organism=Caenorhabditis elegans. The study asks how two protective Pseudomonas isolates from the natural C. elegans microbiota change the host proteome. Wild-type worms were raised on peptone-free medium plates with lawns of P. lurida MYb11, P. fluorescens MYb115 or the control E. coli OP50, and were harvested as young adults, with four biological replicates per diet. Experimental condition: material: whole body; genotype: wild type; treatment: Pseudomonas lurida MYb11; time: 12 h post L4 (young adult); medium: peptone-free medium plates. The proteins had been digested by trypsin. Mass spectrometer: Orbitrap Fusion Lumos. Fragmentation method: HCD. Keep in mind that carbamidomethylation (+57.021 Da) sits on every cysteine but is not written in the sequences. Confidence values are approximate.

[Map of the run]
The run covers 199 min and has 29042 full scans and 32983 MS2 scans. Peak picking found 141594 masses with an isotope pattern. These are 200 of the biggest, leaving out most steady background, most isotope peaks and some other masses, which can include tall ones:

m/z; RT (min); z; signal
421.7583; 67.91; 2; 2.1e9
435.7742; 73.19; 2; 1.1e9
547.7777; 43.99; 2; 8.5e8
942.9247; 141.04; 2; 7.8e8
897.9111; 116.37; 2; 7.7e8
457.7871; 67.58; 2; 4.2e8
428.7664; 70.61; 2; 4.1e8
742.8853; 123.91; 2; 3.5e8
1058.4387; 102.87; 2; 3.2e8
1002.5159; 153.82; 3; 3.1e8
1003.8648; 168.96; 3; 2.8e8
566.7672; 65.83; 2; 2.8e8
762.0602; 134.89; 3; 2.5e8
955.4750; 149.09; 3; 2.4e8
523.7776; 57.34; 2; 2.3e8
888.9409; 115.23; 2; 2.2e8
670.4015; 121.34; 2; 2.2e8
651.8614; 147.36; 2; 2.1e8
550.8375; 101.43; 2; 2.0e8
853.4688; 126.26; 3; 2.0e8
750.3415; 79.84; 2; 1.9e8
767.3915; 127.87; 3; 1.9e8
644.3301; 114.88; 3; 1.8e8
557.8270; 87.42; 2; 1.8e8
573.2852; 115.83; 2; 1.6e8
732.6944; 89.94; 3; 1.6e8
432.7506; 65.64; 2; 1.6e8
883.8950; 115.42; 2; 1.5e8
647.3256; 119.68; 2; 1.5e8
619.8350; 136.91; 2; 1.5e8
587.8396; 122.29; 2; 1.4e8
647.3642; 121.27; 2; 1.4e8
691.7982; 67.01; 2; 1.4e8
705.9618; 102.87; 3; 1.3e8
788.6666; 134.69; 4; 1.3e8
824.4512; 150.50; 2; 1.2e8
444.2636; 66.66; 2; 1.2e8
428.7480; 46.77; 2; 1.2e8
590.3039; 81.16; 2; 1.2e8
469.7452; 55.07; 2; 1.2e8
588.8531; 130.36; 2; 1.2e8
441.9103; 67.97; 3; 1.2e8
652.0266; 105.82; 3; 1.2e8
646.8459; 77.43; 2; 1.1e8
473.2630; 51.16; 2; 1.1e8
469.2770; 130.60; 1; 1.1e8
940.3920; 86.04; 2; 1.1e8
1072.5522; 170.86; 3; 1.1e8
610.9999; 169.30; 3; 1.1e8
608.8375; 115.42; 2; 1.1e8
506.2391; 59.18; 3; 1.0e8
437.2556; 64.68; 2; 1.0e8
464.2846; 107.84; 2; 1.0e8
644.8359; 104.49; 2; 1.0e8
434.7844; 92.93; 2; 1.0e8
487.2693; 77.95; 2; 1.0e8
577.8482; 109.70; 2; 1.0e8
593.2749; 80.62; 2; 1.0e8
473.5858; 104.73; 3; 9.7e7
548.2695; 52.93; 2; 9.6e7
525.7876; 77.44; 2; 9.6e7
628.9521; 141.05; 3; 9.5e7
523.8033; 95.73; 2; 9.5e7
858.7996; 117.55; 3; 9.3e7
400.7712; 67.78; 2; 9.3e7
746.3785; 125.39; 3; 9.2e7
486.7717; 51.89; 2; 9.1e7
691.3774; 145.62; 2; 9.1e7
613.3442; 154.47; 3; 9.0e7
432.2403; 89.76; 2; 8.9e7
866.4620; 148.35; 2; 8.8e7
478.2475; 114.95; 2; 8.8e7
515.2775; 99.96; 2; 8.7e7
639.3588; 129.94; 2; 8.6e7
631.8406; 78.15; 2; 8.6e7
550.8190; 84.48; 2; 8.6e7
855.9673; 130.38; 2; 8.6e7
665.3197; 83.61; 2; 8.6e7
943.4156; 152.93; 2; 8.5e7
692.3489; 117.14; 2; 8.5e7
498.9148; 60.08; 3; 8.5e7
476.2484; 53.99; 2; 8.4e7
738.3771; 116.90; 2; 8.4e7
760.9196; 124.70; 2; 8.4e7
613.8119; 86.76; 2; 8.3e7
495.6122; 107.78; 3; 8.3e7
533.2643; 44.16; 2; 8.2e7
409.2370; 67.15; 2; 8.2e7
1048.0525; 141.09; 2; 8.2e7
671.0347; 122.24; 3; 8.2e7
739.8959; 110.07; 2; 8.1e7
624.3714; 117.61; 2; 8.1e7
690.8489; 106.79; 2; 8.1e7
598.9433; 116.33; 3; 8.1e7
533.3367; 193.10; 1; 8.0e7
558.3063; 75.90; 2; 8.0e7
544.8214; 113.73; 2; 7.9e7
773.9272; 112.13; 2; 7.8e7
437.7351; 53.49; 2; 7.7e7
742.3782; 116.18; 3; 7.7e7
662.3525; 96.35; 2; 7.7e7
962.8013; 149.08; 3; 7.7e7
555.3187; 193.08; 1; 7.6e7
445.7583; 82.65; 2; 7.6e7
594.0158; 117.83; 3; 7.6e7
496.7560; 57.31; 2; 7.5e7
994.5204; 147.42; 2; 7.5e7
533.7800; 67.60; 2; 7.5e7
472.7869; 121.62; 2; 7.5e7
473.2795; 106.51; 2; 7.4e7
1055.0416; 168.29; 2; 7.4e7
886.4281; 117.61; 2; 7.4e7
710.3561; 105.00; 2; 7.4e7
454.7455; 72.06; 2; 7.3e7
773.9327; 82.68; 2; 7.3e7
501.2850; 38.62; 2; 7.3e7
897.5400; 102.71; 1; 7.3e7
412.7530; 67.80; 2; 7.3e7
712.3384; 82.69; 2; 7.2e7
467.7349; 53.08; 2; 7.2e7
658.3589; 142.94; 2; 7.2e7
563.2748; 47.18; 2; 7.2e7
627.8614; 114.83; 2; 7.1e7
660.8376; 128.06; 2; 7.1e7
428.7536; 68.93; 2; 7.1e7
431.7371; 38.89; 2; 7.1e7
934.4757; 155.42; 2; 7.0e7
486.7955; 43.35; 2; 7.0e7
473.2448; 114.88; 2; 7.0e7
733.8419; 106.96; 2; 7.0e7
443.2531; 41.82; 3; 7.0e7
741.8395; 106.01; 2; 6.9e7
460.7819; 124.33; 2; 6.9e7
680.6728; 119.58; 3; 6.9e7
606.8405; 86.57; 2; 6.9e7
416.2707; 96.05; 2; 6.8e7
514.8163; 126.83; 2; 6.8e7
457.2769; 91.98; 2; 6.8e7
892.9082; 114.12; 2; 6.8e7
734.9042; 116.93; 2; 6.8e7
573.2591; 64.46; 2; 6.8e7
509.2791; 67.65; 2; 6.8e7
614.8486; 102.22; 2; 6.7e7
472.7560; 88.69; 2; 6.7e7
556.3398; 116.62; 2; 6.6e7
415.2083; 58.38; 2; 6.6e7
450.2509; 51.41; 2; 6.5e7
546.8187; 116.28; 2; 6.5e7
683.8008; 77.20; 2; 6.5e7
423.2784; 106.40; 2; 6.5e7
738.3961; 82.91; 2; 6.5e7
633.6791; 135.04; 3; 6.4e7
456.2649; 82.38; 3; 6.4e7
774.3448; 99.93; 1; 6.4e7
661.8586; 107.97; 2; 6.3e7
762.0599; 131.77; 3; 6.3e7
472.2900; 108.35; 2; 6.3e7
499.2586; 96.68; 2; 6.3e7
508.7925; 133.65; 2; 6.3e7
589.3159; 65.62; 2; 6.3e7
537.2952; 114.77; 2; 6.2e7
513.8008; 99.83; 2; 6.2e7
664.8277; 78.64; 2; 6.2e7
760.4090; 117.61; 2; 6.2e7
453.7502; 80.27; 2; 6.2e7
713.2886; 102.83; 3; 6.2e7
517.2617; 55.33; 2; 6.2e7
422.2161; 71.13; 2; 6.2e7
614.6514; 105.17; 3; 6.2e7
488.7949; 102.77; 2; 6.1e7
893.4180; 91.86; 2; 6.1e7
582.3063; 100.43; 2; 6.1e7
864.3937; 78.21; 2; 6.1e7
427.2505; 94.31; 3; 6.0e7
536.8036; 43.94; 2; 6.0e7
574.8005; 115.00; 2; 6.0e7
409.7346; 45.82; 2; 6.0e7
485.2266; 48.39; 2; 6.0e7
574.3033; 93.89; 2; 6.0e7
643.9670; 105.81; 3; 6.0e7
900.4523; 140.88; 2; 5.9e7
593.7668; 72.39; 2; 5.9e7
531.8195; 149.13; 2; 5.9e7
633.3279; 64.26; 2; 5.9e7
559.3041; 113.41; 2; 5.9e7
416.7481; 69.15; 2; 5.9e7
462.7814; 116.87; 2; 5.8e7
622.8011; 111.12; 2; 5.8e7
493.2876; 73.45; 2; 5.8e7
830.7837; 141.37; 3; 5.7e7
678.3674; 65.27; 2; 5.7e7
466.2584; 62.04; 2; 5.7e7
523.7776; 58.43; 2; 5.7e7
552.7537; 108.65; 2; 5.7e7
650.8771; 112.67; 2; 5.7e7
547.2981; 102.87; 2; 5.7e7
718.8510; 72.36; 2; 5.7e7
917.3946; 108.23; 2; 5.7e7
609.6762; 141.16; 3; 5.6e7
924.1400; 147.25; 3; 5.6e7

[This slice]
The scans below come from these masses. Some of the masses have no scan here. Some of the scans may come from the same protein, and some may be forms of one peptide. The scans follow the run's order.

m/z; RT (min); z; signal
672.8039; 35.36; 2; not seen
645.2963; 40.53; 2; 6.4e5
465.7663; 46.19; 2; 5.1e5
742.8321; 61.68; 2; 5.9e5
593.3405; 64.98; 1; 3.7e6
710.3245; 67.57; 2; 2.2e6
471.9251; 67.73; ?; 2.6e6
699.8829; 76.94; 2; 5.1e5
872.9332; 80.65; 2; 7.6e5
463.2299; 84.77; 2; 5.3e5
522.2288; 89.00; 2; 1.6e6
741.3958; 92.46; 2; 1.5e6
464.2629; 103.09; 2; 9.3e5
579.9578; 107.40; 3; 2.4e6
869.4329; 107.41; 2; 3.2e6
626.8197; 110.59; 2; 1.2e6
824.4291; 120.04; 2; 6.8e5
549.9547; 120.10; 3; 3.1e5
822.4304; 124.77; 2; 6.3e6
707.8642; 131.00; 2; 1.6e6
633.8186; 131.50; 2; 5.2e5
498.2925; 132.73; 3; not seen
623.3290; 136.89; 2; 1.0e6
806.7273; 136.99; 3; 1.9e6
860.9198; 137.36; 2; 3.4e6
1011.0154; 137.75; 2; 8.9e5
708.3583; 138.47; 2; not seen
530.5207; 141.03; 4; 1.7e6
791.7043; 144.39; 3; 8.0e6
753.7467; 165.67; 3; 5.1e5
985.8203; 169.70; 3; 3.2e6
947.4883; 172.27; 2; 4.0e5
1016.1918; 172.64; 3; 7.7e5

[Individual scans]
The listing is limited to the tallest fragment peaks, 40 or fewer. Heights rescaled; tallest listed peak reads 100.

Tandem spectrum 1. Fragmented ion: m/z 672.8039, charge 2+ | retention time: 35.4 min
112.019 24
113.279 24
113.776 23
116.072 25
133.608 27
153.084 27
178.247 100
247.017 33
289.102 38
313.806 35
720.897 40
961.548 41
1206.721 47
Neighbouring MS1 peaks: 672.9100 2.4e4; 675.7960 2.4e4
Best match: unassigned

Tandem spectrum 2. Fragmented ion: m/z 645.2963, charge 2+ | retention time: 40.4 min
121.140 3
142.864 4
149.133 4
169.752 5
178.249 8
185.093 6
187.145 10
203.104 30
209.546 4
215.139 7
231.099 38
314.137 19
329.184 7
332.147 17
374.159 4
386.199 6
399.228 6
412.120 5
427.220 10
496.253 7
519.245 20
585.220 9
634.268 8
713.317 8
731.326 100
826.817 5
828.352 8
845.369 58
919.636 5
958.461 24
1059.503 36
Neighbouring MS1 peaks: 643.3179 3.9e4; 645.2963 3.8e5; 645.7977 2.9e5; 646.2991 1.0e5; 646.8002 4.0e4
Best match: TETLNPDDQEK - 0.99
Source protein: Microsomal triglyceride transfer protein homolog (dsc-4, G5ECG7)
Peak assignments: 519.245 [y4] | 634.268 [y5] | 731.326 [y6] | 845.369 [y7] | 958.461 [y8] | 1059.503 [y9] | 231.099 [b2] | 332.147 [b3] | 713.317 [y6-H2O] | 314.137 [b3-H2O] | 427.220 [b4-H2O] | 203.104 [a2] | 187.145 [int(TL-CO)] | 215.139 [int(TL)] | 329.184 [int(TLN)] | 585.220 [int(PDDQE)]

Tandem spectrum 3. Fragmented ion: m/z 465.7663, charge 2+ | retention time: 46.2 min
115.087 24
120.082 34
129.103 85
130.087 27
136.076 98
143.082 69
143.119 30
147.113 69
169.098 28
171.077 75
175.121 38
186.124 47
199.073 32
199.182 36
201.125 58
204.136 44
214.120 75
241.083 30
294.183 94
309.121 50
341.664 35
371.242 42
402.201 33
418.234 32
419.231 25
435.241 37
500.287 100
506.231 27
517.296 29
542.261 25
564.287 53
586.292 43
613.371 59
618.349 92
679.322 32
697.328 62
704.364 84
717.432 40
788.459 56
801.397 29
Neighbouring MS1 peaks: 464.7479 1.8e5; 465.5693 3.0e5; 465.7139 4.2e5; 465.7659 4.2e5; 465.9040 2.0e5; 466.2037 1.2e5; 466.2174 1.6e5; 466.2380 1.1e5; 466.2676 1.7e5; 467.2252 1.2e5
Best match: AAAVTVVDGK - 0.99
Source protein: Patterned Expression Site (pes-8, A0A4V0INE6)
Peak assignments: 147.113 [y1] | 204.136 [y2] | 418.234 [y4] | 517.296 [y5] | 618.349 [y6] | 788.459 [y8] | 143.082 [b2] | 214.120 [b3] | 129.103 [y1-H2O] | 130.087 [y1-NH3] | 115.087 [a2] | 186.124 [a3]

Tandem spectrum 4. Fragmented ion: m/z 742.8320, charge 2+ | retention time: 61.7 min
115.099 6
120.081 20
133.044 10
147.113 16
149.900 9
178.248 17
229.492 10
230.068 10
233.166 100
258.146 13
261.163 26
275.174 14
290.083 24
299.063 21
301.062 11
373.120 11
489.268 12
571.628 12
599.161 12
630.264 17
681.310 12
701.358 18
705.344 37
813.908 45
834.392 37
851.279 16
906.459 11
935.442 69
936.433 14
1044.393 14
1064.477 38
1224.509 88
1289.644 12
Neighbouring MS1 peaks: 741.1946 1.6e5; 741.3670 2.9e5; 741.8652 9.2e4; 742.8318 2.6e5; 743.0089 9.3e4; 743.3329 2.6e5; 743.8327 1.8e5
Best match: FICETESEDVQK - 0.99
Source protein: Microsomal triglyceride transfer protein homolog (dsc-4, G5ECG7)
Peak assignments: 147.113 [y1] | 275.174 [y2] | 489.268 [y4] | 705.344 [y6] | 834.392 [y7] | 935.442 [y8] | 1064.477 [y9] | 1224.509 [y10] | 261.163 [b2] | 258.146 [y2-NH3] | 233.166 [a2] | 290.083 [int(CE)] | 120.081 [immonium F] | 133.044 [immonium C(cam)]

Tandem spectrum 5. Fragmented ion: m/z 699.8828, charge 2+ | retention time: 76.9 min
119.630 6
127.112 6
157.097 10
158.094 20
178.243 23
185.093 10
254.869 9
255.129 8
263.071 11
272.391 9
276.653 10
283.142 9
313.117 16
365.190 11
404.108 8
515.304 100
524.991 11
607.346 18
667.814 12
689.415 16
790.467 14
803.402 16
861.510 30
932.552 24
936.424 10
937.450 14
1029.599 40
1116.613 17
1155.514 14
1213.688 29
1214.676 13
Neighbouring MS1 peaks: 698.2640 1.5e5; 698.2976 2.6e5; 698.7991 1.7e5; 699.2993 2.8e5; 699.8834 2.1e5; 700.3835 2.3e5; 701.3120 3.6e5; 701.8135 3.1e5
Best match: NAPSPAATSSLAIAK - 0.99
Source protein: L-2-hydroxyglutarate dehydrogenase, mitochondrial (Y45G12B.3, Q9N4Z0)
Peak assignments: 790.467 [y8] | 861.510 [y9] | 932.552 [y10] | 1029.599 [y11] | 515.304 [y11^2] | 1213.688 [y13] | 607.346 [y13^2] | 283.142 [b3] | 158.094 [a2] | 157.097 [int(PS-CO)] | 185.093 [int(PS)]

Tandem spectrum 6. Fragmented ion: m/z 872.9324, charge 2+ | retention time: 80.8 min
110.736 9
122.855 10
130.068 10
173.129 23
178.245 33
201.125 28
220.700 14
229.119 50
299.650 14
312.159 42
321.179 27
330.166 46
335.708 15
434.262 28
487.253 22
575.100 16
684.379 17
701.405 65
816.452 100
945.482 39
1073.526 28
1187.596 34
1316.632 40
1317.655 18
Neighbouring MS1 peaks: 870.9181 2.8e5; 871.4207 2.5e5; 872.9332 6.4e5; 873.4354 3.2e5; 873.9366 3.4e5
Best match: VETVENQEPDAVLSSK - 0.99
Source protein: Nuclear pore complex protein npp-16 (npp-16, Q7K6X4)
Peak assignments: 321.179 [y3] | 434.262 [y4] | 816.452 [y8] | 945.482 [y9] | 1187.596 [y11] | 1316.632 [y12] | 229.119 [b2] | 330.166 [b3] | 312.159 [b3-H2O] | 201.125 [a2]

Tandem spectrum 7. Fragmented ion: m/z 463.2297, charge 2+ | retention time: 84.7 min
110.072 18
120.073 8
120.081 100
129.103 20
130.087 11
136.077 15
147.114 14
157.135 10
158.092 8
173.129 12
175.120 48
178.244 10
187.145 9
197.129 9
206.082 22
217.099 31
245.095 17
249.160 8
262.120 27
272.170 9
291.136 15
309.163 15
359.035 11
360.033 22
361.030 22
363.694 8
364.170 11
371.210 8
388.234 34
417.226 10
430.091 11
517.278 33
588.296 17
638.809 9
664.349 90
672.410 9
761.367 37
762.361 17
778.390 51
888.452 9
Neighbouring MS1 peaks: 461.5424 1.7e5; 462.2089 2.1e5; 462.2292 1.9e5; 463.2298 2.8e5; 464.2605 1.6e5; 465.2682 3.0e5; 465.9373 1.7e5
Best match: FNFENVR - 0.99
Source protein: Cns1/TTC4 wheel domain-containing protein (ttc-4, Q09974)
Peak assignments: 175.120 [y1] | 388.234 [y3] | 517.278 [y4] | 664.349 [y5] | 778.390 [y6] | 262.120 [b2] | 158.092 [y1-NH3] | 371.210 [y3-NH3] | 761.367 [y6-NH3] | 245.095 [b2-NH3] | 120.081 [immonium F]

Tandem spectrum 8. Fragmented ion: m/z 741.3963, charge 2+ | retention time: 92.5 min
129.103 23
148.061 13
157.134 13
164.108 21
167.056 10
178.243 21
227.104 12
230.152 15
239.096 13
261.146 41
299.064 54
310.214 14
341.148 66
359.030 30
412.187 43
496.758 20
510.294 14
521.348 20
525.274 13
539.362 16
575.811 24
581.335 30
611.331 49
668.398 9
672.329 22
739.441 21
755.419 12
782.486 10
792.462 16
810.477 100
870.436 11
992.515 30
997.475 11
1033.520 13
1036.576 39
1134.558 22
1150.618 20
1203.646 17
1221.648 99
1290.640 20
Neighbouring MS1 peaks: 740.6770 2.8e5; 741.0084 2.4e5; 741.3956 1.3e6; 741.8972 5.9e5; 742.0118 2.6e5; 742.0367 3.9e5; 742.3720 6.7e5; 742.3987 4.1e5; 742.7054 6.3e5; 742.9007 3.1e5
Best match: KTPLVEAAPENAIE - 0.99
Source protein: Ribosome production factor 2 homolog (Y54E10A.10, Q9N3F0)
Peak assignments: 148.061 [y1] | 261.146 [y2] | 672.329 [y6] | 230.152 [b2] | 539.362 [b5] | 668.398 [b6] | 739.441 [b7] | 810.477 [b8] | 1036.576 [b10] | 1150.618 [b11] | 575.811 [b11^2] | 1221.648 [b12] | 611.331 [b12^2] | 521.348 [b5-H2O] | 792.462 [b8-H2O] | 1203.646 [b12-H2O] | 782.486 [a8] | 227.104 [int(PE)] | 310.214 [int(PLV)] | 341.148 [int(PEN)] | 412.187 [int(APEN)] | 510.294 [int(PLVEA)] | 525.274 [int(PENAI)] | 581.335 [int(PLVEAA)]

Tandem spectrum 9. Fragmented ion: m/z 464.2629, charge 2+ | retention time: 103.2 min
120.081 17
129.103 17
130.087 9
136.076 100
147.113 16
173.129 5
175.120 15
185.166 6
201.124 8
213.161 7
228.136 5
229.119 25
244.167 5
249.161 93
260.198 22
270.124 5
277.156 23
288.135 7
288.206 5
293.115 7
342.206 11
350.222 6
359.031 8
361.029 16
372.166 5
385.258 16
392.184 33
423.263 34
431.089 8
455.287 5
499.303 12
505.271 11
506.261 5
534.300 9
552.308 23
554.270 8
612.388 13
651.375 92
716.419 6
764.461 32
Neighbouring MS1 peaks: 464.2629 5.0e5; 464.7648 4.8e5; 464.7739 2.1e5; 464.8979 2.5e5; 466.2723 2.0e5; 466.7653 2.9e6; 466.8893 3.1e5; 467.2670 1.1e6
Best match: YLVEYLK - 0.99
Source protein: Probable-ribose 5-phosphate isomerase (rpia-1, P41994)
Peak assignments: 147.113 [y1] | 260.198 [y2] | 423.263 [y3] | 552.308 [y4] | 651.375 [y5] | 764.461 [y6] | 277.156 [b2] | 505.271 [b4] | 129.103 [y1-H2O] | 130.087 [y1-NH3] | 534.300 [y4-H2O] | 249.161 [a2] | 185.166 [int(LV-CO)] | 201.124 [int(VE-CO)] | 213.161 [int(LV)] | 229.119 [int(VE)] | 293.115 [int(EY)] | 342.206 [int(LVE)] | 392.184 [int(VEY)] | 136.076 [immonium Y]

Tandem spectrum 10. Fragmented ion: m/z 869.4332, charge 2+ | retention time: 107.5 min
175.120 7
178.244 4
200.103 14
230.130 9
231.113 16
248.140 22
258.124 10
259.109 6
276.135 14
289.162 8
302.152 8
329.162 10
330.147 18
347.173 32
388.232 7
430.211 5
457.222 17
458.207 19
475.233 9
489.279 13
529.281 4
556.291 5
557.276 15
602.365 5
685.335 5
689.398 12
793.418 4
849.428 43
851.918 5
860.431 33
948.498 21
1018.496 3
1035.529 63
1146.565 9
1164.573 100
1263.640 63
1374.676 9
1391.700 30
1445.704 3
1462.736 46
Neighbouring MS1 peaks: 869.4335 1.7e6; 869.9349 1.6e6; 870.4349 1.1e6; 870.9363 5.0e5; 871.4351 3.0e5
Best match: QFAQVESVCSLTVNR - 0.99
Source protein: Lysozyme-like protein 1 (lys-1, O62415)
Peak assignments: 175.120 [y1] | 289.162 [y2] | 388.232 [y3] | 489.279 [y4] | 602.365 [y5] | 689.398 [y6] | 849.428 [y7] | 948.498 [y8] | 1035.529 [y9] | 1164.573 [y10] | 1263.640 [y11] | 1391.700 [y12] | 1462.736 [y13] | 276.135 [b2] | 347.173 [b3] | 475.233 [b4] | 1018.496 [y9-NH3] | 1146.565 [y10-H2O] | 1374.676 [y12-NH3] | 1445.704 [y13-NH3] | 258.124 [b2-H2O] | 259.109 [b2-NH3] | 329.162 [b3-H2O] | 330.147 [b3-NH3] | 457.222 [b4-H2O] | 458.207 [b4-NH3] | 556.291 [b5-H2O] | 557.276 [b5-NH3] | 685.335 [b6-H2O] | 248.140 [a2] | 860.431 [p-H2O^2] | 200.103 [int(AQ)]

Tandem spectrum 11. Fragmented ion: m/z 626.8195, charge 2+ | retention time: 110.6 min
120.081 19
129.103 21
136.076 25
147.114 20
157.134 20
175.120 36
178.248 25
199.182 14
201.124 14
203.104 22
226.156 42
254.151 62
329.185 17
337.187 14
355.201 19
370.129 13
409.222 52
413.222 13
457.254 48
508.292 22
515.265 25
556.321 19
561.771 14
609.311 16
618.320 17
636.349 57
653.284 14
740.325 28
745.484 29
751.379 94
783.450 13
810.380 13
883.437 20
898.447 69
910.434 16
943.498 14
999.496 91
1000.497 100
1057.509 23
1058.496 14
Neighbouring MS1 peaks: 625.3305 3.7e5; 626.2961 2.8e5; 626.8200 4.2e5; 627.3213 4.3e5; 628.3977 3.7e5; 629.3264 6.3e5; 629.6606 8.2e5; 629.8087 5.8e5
Best match: not identified

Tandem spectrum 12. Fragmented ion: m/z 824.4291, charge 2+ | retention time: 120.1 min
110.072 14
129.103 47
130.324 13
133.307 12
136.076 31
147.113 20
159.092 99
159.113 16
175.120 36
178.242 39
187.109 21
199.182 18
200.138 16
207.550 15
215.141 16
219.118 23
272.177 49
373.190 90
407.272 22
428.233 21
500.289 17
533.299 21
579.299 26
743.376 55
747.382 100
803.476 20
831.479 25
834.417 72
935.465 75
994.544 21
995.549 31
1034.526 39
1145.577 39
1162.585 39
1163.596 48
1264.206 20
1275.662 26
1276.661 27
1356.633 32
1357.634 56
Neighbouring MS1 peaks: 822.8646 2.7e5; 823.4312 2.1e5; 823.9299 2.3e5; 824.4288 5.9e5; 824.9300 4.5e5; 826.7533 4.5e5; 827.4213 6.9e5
Best match: SVWIQVTSPANW[Trp->Kynurenin]QK - 0.85
Source protein: Lysozyme-like protein 1 (lys-1, O62415)
Peak assignments: 147.113 [y1] | 579.299 [y4] | 747.382 [y6] | 834.417 [y7] | 935.465 [y8] | 1034.526 [y9] | 1162.585 [y10] | 1275.662 [y11] | 187.109 [b2] | 373.190 [b3] | 129.103 [y1-H2O] | 1145.577 [y10-NH3] | 159.113 [a2] | 428.233 [int(WIQ)] | 159.092 [immonium W] | 1163.596 [y10+i] | 1276.661 [y11+i]

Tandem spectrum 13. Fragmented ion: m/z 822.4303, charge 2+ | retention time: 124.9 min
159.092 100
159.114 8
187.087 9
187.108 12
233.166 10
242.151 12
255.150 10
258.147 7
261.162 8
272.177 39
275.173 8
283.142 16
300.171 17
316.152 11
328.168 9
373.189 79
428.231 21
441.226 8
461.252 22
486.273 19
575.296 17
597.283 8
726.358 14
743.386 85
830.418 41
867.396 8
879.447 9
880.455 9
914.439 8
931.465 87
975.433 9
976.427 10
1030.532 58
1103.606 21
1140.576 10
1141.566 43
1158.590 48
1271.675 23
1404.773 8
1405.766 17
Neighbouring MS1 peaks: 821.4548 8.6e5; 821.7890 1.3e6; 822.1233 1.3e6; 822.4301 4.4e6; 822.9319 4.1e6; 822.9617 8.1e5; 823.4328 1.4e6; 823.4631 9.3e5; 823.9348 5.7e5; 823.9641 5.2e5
Relative to scan 12, the neutral mass is about 4.00 Da lighter. Shared peaks include that scan's b2 and b3. Moved by the same mass: that scan's y4 to 575.296, y6 to 743.386, y7 to 830.418, y8 to 931.465, y9 to 1030.532.
Best match: SVWIQVTSPANWQK - 0.99
Source protein: Lysozyme-like protein 1 (lys-1, O62415)
Peak assignments: 275.173 [y2] | 461.252 [y3] | 575.296 [y4] | 743.386 [y6] | 830.418 [y7] | 931.465 [y8] | 1030.532 [y9] | 1158.590 [y10] | 1271.675 [y11] | 187.108 [b2] | 373.189 [b3] | 486.273 [b4] | 258.147 [y2-NH3] | 726.358 [y6-NH3] | 914.439 [y8-NH3] | 1140.576 [y10-H2O] | 1141.566 [y10-NH3] | 159.114 [a2] | 242.151 [int(IQ)] | 272.177 [int(WI-CO)] | 283.142 [int(PAN)] | 300.171 [int(WI)] | 428.231 [int(WIQ)] | 597.283 [int(PANWQ)] | 159.092 [immonium W]

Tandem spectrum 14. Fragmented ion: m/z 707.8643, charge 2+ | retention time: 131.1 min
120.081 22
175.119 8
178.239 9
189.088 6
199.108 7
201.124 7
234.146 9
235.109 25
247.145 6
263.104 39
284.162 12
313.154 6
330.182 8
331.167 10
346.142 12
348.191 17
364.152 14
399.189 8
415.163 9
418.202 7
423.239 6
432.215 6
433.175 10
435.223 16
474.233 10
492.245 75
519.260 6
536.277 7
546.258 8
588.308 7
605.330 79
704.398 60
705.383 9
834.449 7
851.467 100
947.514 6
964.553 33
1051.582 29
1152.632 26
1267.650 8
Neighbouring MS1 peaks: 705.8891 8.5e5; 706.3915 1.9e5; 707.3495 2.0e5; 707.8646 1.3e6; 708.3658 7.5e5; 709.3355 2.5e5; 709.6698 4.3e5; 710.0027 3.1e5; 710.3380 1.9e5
Best match: FDTSLFVLGSNSK - 0.99
Source protein: Ribosome production factor 2 homolog (Y54E10A.10, Q9N3F0)
Peak assignments: 234.146 [y2] | 348.191 [y3] | 435.223 [y4] | 492.245 [y5] | 605.330 [y6] | 704.398 [y7] | 851.467 [y8] | 964.553 [y9] | 1051.582 [y10] | 1152.632 [y11] | 1267.650 [y12] | 263.104 [b2] | 364.152 [b3] | 330.182 [y3-H2O] | 331.167 [y3-NH3] | 474.233 [y5-H2O] | 588.308 [y6-NH3] | 346.142 [b3-H2O] | 433.175 [b4-H2O] | 546.258 [b5-H2O] | 235.109 [a2] | 189.088 [int(TS)] | 201.124 [int(SL)] | 247.145 [int(FV)] | 120.081 [immonium F]

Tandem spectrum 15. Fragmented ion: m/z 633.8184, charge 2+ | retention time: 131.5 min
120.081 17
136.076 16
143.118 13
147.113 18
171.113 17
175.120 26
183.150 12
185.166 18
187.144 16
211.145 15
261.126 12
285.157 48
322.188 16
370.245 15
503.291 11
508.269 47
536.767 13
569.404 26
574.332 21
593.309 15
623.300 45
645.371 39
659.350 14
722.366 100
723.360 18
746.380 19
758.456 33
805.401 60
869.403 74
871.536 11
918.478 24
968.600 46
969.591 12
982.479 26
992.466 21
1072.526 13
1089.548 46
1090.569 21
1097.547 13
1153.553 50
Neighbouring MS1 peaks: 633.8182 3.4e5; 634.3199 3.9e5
Best match: IGNLM[Oxidation]VDWFR - 0.99
Source protein: Ribosome production factor 2 homolog (Y54E10A.10, Q9N3F0)
Peak assignments: 175.120 [y1] | 322.188 [y2] | 508.269 [y3] | 623.300 [y4] | 722.366 [y5] | 869.403 [y6] | 982.479 [y7] | 1153.553 [y9] | 171.113 [b2] | 285.157 [b3] | 805.401 [y6-CH4SO] | 1089.548 [y9-CH4SO] | 143.118 [a2] | 261.126 [int(LM[Oxidation])] | 120.081 [immonium F]

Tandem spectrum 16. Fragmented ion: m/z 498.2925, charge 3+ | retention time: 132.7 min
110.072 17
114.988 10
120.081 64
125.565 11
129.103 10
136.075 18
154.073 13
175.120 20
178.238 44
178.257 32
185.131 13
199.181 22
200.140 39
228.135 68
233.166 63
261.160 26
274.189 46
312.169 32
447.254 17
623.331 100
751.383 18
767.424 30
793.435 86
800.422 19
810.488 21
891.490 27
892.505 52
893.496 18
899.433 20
Best match: FLINIVGIPHDVR - 0.99
Source protein: glutaminase (glna-1, U4PRW7)
Peak assignments: 175.120 [y1] | 274.189 [y2] | 623.331 [y5] | 312.169 [y5^2] | 793.435 [y7] | 892.505 [y8] | 261.160 [b2] | 233.166 [a2] | 200.140 [int(IN-CO)] | 228.135 [int(IN)] | 110.072 [immonium H] | 120.081 [immonium F]

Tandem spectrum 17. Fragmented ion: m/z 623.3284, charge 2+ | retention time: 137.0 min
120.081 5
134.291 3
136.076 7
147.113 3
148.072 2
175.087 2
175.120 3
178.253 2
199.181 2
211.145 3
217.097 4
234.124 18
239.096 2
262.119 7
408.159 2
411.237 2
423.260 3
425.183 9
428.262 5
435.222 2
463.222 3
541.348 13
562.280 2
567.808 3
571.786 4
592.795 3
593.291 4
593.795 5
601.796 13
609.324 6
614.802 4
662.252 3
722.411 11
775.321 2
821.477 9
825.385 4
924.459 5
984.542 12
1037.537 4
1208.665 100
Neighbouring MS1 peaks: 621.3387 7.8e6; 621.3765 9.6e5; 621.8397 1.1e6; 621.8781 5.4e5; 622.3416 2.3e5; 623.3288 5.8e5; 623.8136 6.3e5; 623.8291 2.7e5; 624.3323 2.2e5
Best match: NFYVIADYLK - 0.99
Source protein: Probable-ribose 5-phosphate isomerase (rpia-1, P41994)
Peak assignments: 147.113 [y1] | 423.260 [y3] | 609.324 [y5] | 722.411 [y6] | 821.477 [y7] | 984.542 [y8] | 262.119 [b2] | 425.183 [b3] | 408.159 [b3-NH3] | 234.124 [a2] | 463.222 [int(IADY)] | 120.081 [immonium F] | 136.076 [immonium Y]

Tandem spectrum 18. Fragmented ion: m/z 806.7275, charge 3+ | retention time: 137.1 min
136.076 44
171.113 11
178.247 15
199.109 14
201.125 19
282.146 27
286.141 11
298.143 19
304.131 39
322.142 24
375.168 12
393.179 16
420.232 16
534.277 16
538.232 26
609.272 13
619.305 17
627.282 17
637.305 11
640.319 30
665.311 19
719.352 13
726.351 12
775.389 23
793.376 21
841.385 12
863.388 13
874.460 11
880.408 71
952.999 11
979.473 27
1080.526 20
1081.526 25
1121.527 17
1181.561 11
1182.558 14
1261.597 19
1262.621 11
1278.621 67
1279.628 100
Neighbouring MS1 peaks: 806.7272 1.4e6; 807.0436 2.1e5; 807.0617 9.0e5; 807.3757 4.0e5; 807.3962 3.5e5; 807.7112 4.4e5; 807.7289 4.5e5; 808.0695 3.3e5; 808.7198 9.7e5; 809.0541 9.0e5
Best match: ASYAYAVDISVPTTVSQMNCLK - 0.99
Source protein: Lysozyme-like protein 1 (lys-1, O62415)
Peak assignments: 420.232 [y3] | 534.277 [y4] | 665.311 [y5] | 793.376 [y6] | 880.408 [y7] | 979.473 [y8] | 1080.526 [y9] | 1181.561 [y10] | 1278.621 [y11] | 322.142 [b3] | 393.179 [b4] | 627.282 [b6] | 726.351 [b7] | 841.385 [b8] | 863.388 [y7-NH3] | 1261.597 [y11-NH3] | 304.131 [b3-H2O] | 375.168 [b4-H2O] | 538.232 [b5-H2O] | 609.272 [b6-H2O] | 171.113 [int(AV)] | 199.109 [int(PT)] | 201.125 [int(IS)] | 286.141 [int(AVD)] | 136.076 [immonium Y] | 1081.526 [y9+i] | 1182.558 [y10+i] | 1279.628 [y11+i]

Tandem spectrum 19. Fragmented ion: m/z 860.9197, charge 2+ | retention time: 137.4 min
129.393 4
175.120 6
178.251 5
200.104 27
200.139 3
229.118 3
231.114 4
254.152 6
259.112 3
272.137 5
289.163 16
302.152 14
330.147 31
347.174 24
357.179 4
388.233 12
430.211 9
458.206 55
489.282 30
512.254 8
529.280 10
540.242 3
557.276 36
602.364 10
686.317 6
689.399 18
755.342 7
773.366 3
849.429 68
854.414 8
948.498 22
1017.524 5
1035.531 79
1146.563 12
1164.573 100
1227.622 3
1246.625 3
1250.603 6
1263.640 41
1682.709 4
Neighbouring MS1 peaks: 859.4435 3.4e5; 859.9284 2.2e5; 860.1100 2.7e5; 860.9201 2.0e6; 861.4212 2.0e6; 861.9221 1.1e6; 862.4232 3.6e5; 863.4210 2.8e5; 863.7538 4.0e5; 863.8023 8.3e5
Relative to scan 10, this peptide measures about 17.03 Da lighter. Shared peaks include that scan's y4, y5, y6, y7, y8, y9, y10 and y11. Moved by the same mass: scan 10's b2 to 259.112, b3 to 330.147, b4 to 458.206.
Best match: [Gln->pyro-Glu]-QFAQVESVCSLTVNR - 0.99
Source protein: Lysozyme-like protein 1 (lys-1, O62415)
Peak assignments: 175.120 [y1] | 289.163 [y2] | 388.233 [y3] | 489.282 [y4] | 602.364 [y5] | 689.399 [y6] | 849.429 [y7] | 948.498 [y8] | 1035.531 [y9] | 1164.573 [y10] | 1263.640 [y11] | 259.112 [b2] | 330.147 [b3] | 458.206 [b4] | 557.276 [b5] | 686.317 [b6] | 272.137 [y2-NH3] | 1017.524 [y9-H2O] | 1146.563 [y10-H2O] | 1246.625 [y11-NH3] | 540.242 [b5-NH3] | 755.342 [b7-H2O] | 854.414 [b8-H2O] | 231.114 [a2] | 302.152 [a3] | 430.211 [a4] | 529.280 [a5] | 200.104 [int(AQ)] | 229.118 [int(VE)] | 347.174 [int(FAQ)] | 357.179 [int(QVE)]

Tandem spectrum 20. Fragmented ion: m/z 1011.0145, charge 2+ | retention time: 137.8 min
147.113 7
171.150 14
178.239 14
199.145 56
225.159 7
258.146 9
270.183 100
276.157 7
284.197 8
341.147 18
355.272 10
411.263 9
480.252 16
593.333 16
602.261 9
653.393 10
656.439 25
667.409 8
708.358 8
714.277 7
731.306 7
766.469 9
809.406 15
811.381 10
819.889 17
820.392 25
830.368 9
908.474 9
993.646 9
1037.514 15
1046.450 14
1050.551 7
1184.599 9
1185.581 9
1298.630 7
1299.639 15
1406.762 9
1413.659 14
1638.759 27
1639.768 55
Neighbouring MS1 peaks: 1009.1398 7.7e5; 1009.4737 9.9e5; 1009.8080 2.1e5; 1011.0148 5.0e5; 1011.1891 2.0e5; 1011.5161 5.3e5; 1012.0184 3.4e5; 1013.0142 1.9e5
Best match: VVALPQDNFEVTDIGFEK - 0.99
Source protein: Lysozyme-like protein 1 (lys-1, O62415)
Peak assignments: 147.113 [y1] | 276.157 [y2] | 480.252 [y4] | 593.333 [y5] | 708.358 [y6] | 809.406 [y7] | 908.474 [y8] | 1037.514 [y9] | 1184.599 [y10] | 1298.630 [y11] | 1413.659 [y12] | 1638.759 [y14] | 819.889 [y14^2] | 199.145 [b2] | 270.183 [b3] | 258.146 [y2-H2O] | 811.381 [y14-NH3^2] | 171.150 [a2] | 284.197 [int(VAL)] | 341.147 [int(PQD)] | 602.261 [int(PQDNF)] | 731.306 [int(PQDNFE)] | 820.392 [y14^2+i]

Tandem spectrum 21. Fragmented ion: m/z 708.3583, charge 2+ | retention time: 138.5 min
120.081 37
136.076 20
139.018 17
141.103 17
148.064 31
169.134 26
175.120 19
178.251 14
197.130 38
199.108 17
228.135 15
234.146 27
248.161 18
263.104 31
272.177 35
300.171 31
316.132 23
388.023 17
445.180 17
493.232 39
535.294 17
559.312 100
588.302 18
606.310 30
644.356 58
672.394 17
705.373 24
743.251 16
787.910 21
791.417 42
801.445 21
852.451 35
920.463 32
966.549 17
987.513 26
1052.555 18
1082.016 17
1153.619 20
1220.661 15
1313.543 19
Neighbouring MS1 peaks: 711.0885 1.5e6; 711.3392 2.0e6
Against scan 14, this peptide measures about 0.99 Da heavier. Recurring here: that scan's b2 and y2. Moved by the same mass: scan 14's y5 to 493.232, y6 to 606.310, y7 to 705.373, y8 to 852.451, y10 to 1052.555.
Best match: FDTSLFVLGSN[Deamidated]SK - 0.95
Source protein: Ribosome production factor 2 homolog (Y54E10A.10, Q9N3F0)
Peak assignments: 234.146 [y2] | 493.232 [y5] | 606.310 [y6] | 705.373 [y7] | 852.451 [y8] | 1052.555 [y10] | 1153.619 [y11] | 263.104 [b2] | 588.302 [y6-H2O] | 120.081 [immonium F]

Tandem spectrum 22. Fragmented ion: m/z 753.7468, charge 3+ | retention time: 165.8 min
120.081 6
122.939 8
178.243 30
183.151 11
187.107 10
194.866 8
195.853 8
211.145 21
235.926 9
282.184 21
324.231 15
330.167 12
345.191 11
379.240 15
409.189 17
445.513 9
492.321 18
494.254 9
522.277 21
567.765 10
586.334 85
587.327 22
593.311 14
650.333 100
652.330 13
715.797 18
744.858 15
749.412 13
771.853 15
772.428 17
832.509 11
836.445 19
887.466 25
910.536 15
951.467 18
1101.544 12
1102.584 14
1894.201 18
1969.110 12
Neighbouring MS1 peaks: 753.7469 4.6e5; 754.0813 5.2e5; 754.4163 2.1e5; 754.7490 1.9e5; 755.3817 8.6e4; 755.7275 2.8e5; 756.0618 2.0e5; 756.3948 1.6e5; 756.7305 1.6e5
Best match: LSVPLLSGLTLDVDSVGAISM[Oxidation]R - 0.90
Source protein: Microsomal triglyceride transfer protein homolog (dsc-4, G5ECG7)
Peak assignments: 409.189 [y3] | 522.277 [y4] | 593.311 [y5] | 650.333 [y6] | 749.412 [y7] | 836.445 [y8] | 951.467 [y9] | 345.191 [y3-CH4SO] | 586.334 [y6-CH4SO] | 887.466 [y9-CH4SO] | 282.184 [b3-H2O] | 379.240 [b4-H2O] | 492.321 [b5-H2O] | 324.231 [int(PLL)] | 330.167 [int(TLD)]

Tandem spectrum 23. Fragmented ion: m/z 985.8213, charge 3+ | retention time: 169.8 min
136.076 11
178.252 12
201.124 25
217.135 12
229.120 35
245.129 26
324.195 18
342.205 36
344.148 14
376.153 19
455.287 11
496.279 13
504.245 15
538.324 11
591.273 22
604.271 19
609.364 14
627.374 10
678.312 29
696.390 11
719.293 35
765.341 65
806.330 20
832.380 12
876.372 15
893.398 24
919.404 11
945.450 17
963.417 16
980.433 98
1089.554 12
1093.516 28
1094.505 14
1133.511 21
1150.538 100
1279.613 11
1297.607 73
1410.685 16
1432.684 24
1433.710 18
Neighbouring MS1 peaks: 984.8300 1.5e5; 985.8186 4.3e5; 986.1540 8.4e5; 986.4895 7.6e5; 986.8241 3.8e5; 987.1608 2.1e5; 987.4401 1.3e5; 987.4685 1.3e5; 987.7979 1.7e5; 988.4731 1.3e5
Best match: EVLLTASPDYLDDLLFGISQSSSNNEK - 0.99
Source protein: Microsomal triglyceride transfer protein homolog (dsc-4, G5ECG7)
Peak assignments: 504.245 [y4] | 591.273 [y5] | 678.312 [y6] | 765.341 [y7] | 893.398 [y8] | 980.433 [y9] | 1093.516 [y10] | 1150.538 [y11] | 1297.607 [y12] | 1410.685 [y13] | 229.120 [b2] | 342.205 [b3] | 455.287 [b4] | 627.374 [b6] | 1089.554 [b10] | 1432.684 [b13] | 876.372 [y8-NH3] | 963.417 [y9-NH3] | 1133.511 [y11-NH3] | 1279.613 [y12-H2O] | 324.195 [b3-H2O] | 538.324 [b5-H2O] | 609.364 [b6-H2O] | 696.390 [b7-H2O] | 201.124 [a2] | 344.148 [int(LDD)] | 376.153 [int(PDY)] | 719.293 [int(PDYLDD)] | 136.076 [immonium Y]

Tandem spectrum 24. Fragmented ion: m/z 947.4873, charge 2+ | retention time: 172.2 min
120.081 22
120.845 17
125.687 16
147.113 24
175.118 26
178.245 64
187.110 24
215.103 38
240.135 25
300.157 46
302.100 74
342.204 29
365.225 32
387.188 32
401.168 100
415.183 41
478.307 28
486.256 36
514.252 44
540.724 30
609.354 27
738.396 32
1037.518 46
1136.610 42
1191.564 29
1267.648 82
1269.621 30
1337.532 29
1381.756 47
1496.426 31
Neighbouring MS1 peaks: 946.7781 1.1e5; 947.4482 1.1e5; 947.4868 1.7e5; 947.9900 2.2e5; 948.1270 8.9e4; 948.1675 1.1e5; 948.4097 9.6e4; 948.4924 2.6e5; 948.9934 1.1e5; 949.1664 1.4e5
Best match: VDADIIMVDAIEMLAFK - 0.99
Source protein: Microsomal triglyceride transfer protein homolog (dsc-4, G5ECG7)
Peak assignments: 147.113 [y1] | 365.225 [y3] | 478.307 [y4] | 609.354 [y5] | 738.396 [y6] | 1136.610 [y10] | 1267.648 [y11] | 215.103 [b2] | 401.168 [b4] | 514.252 [b5] | 187.110 [a2] | 486.256 [a5] | 300.157 [int(ADI)] | 302.100 [int(DAD)] | 342.204 [int(DII)] | 415.183 [int(DADI)] | 120.081 [immonium F]

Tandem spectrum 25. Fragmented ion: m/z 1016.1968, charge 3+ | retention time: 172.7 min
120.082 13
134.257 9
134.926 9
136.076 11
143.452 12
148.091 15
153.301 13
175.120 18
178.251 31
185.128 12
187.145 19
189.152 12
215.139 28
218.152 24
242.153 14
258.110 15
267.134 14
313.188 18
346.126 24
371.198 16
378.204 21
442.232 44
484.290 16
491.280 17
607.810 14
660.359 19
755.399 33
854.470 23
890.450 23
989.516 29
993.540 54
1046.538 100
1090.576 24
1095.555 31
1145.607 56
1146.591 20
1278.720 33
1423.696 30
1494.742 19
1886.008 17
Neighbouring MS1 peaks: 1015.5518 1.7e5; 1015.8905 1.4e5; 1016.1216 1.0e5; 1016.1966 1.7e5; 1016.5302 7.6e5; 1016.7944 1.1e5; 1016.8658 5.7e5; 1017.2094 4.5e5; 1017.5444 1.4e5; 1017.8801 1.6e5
Best match: AIQEIEAVSTAILAAAADYVGVETDEVVAK - 0.90
Source protein: Nicastrin (aph-2, Q23316)
Peak assignments: 218.152 [y2] | 660.359 [y6] | 890.450 [y8] | 989.516 [y9] | 1046.538 [y10] | 1145.607 [y11] | 1423.696 [y13] | 1494.742 [y14] | 1146.591 [y23^2] | 185.128 [b2] | 313.188 [b3] | 442.232 [b4] | 755.399 [b7] | 854.470 [b8] | 1095.555 [b11-H2O] | 258.110 [int(QE)] | 346.126 [int(ETD)] | 136.076 [immonium Y]

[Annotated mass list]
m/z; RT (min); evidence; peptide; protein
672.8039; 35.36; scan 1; no label; -
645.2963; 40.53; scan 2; TETLNPDDQEK; dsc-4
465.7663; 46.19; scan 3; AAAVTVVDGK; pes-8
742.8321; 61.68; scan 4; FICETESEDVQK; dsc-4
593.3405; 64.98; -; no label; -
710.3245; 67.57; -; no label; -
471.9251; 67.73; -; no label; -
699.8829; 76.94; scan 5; NAPSPAATSSLAIAK; Y45G12B.3
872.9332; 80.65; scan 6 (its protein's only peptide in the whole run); VETVENQEPDAVLSSK; npp-16 (rests on one peptide)
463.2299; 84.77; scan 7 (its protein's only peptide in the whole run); FNFENVR; ttc-4 (rests on one peptide)
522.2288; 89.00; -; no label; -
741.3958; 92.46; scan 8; KTPLVEAAPENAIE; Y54E10A.10
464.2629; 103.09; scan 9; YLVEYLK; rpia-1
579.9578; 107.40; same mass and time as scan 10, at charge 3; QFAQVESVCSLTVNR; lys-1
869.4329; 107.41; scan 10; QFAQVESVCSLTVNR; lys-1
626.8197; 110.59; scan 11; no label; -
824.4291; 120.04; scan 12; SVWIQVTSPANW[Trp->Kynurenin]QK; lys-1
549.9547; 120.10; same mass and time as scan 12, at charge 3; SVWIQVTSPANW[Trp->Kynurenin]QK; lys-1
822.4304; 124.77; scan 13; SVWIQVTSPANWQK; lys-1
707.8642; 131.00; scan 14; FDTSLFVLGSNSK; Y54E10A.10
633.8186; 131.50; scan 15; IGNLM[Oxidation]VDWFR; Y54E10A.10
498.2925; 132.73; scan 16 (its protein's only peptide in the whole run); FLINIVGIPHDVR; glna-1 (rests on one peptide)
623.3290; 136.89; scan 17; NFYVIADYLK; rpia-1
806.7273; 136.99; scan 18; ASYAYAVDISVPTTVSQMNCLK; lys-1
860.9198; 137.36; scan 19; [Gln->pyro-Glu]-QFAQVESVCSLTVNR; lys-1
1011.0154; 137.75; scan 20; VVALPQDNFEVTDIGFEK; lys-1
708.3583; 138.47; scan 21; FDTSLFVLGSN[Deamidated]SK; Y54E10A.10
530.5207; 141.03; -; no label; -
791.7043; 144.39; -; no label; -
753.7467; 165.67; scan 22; LSVPLLSGLTLDVDSVGAISM[Oxidation]R; dsc-4
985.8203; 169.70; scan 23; EVLLTASPDYLDDLLFGISQSSSNNEK; dsc-4
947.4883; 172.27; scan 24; VDADIIMVDAIEMLAFK; dsc-4
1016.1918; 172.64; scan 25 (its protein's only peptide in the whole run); AIQEIEAVSTAILAAAADYVGVETDEVVAK; aph-2 (rests on one peptide)

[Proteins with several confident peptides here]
- Scans 2, 4, 22, 23 and 24: 5 peptides of Microsomal triglyceride transfer protein homolog (dsc-4, G5ECG7). These scans cover residues 222-238, 382-408, 495-506, 569-579 and 745-766 of its 892 residues.
- Scans 8, 14, 15 and 21: 3 peptides of Ribosome production factor 2 homolog (Y54E10A.10, Q9N3F0). These scans cover residues 82-94, 156-165 and 284-297 of its 297 residues.
- Scans 9 and 17: 2 peptides of Probable-ribose 5-phosphate isomerase (rpia-1, P41994). These scans cover residues 46-52 and 128-137 of its 251 residues.
- Scans 10, 12, 13, 18, 19 and 20: 4 peptides of Lysozyme-like protein 1 (lys-1, O62415). These scans cover residues 26-43, 57-78, 150-163 and 245-259 of its 298 residues.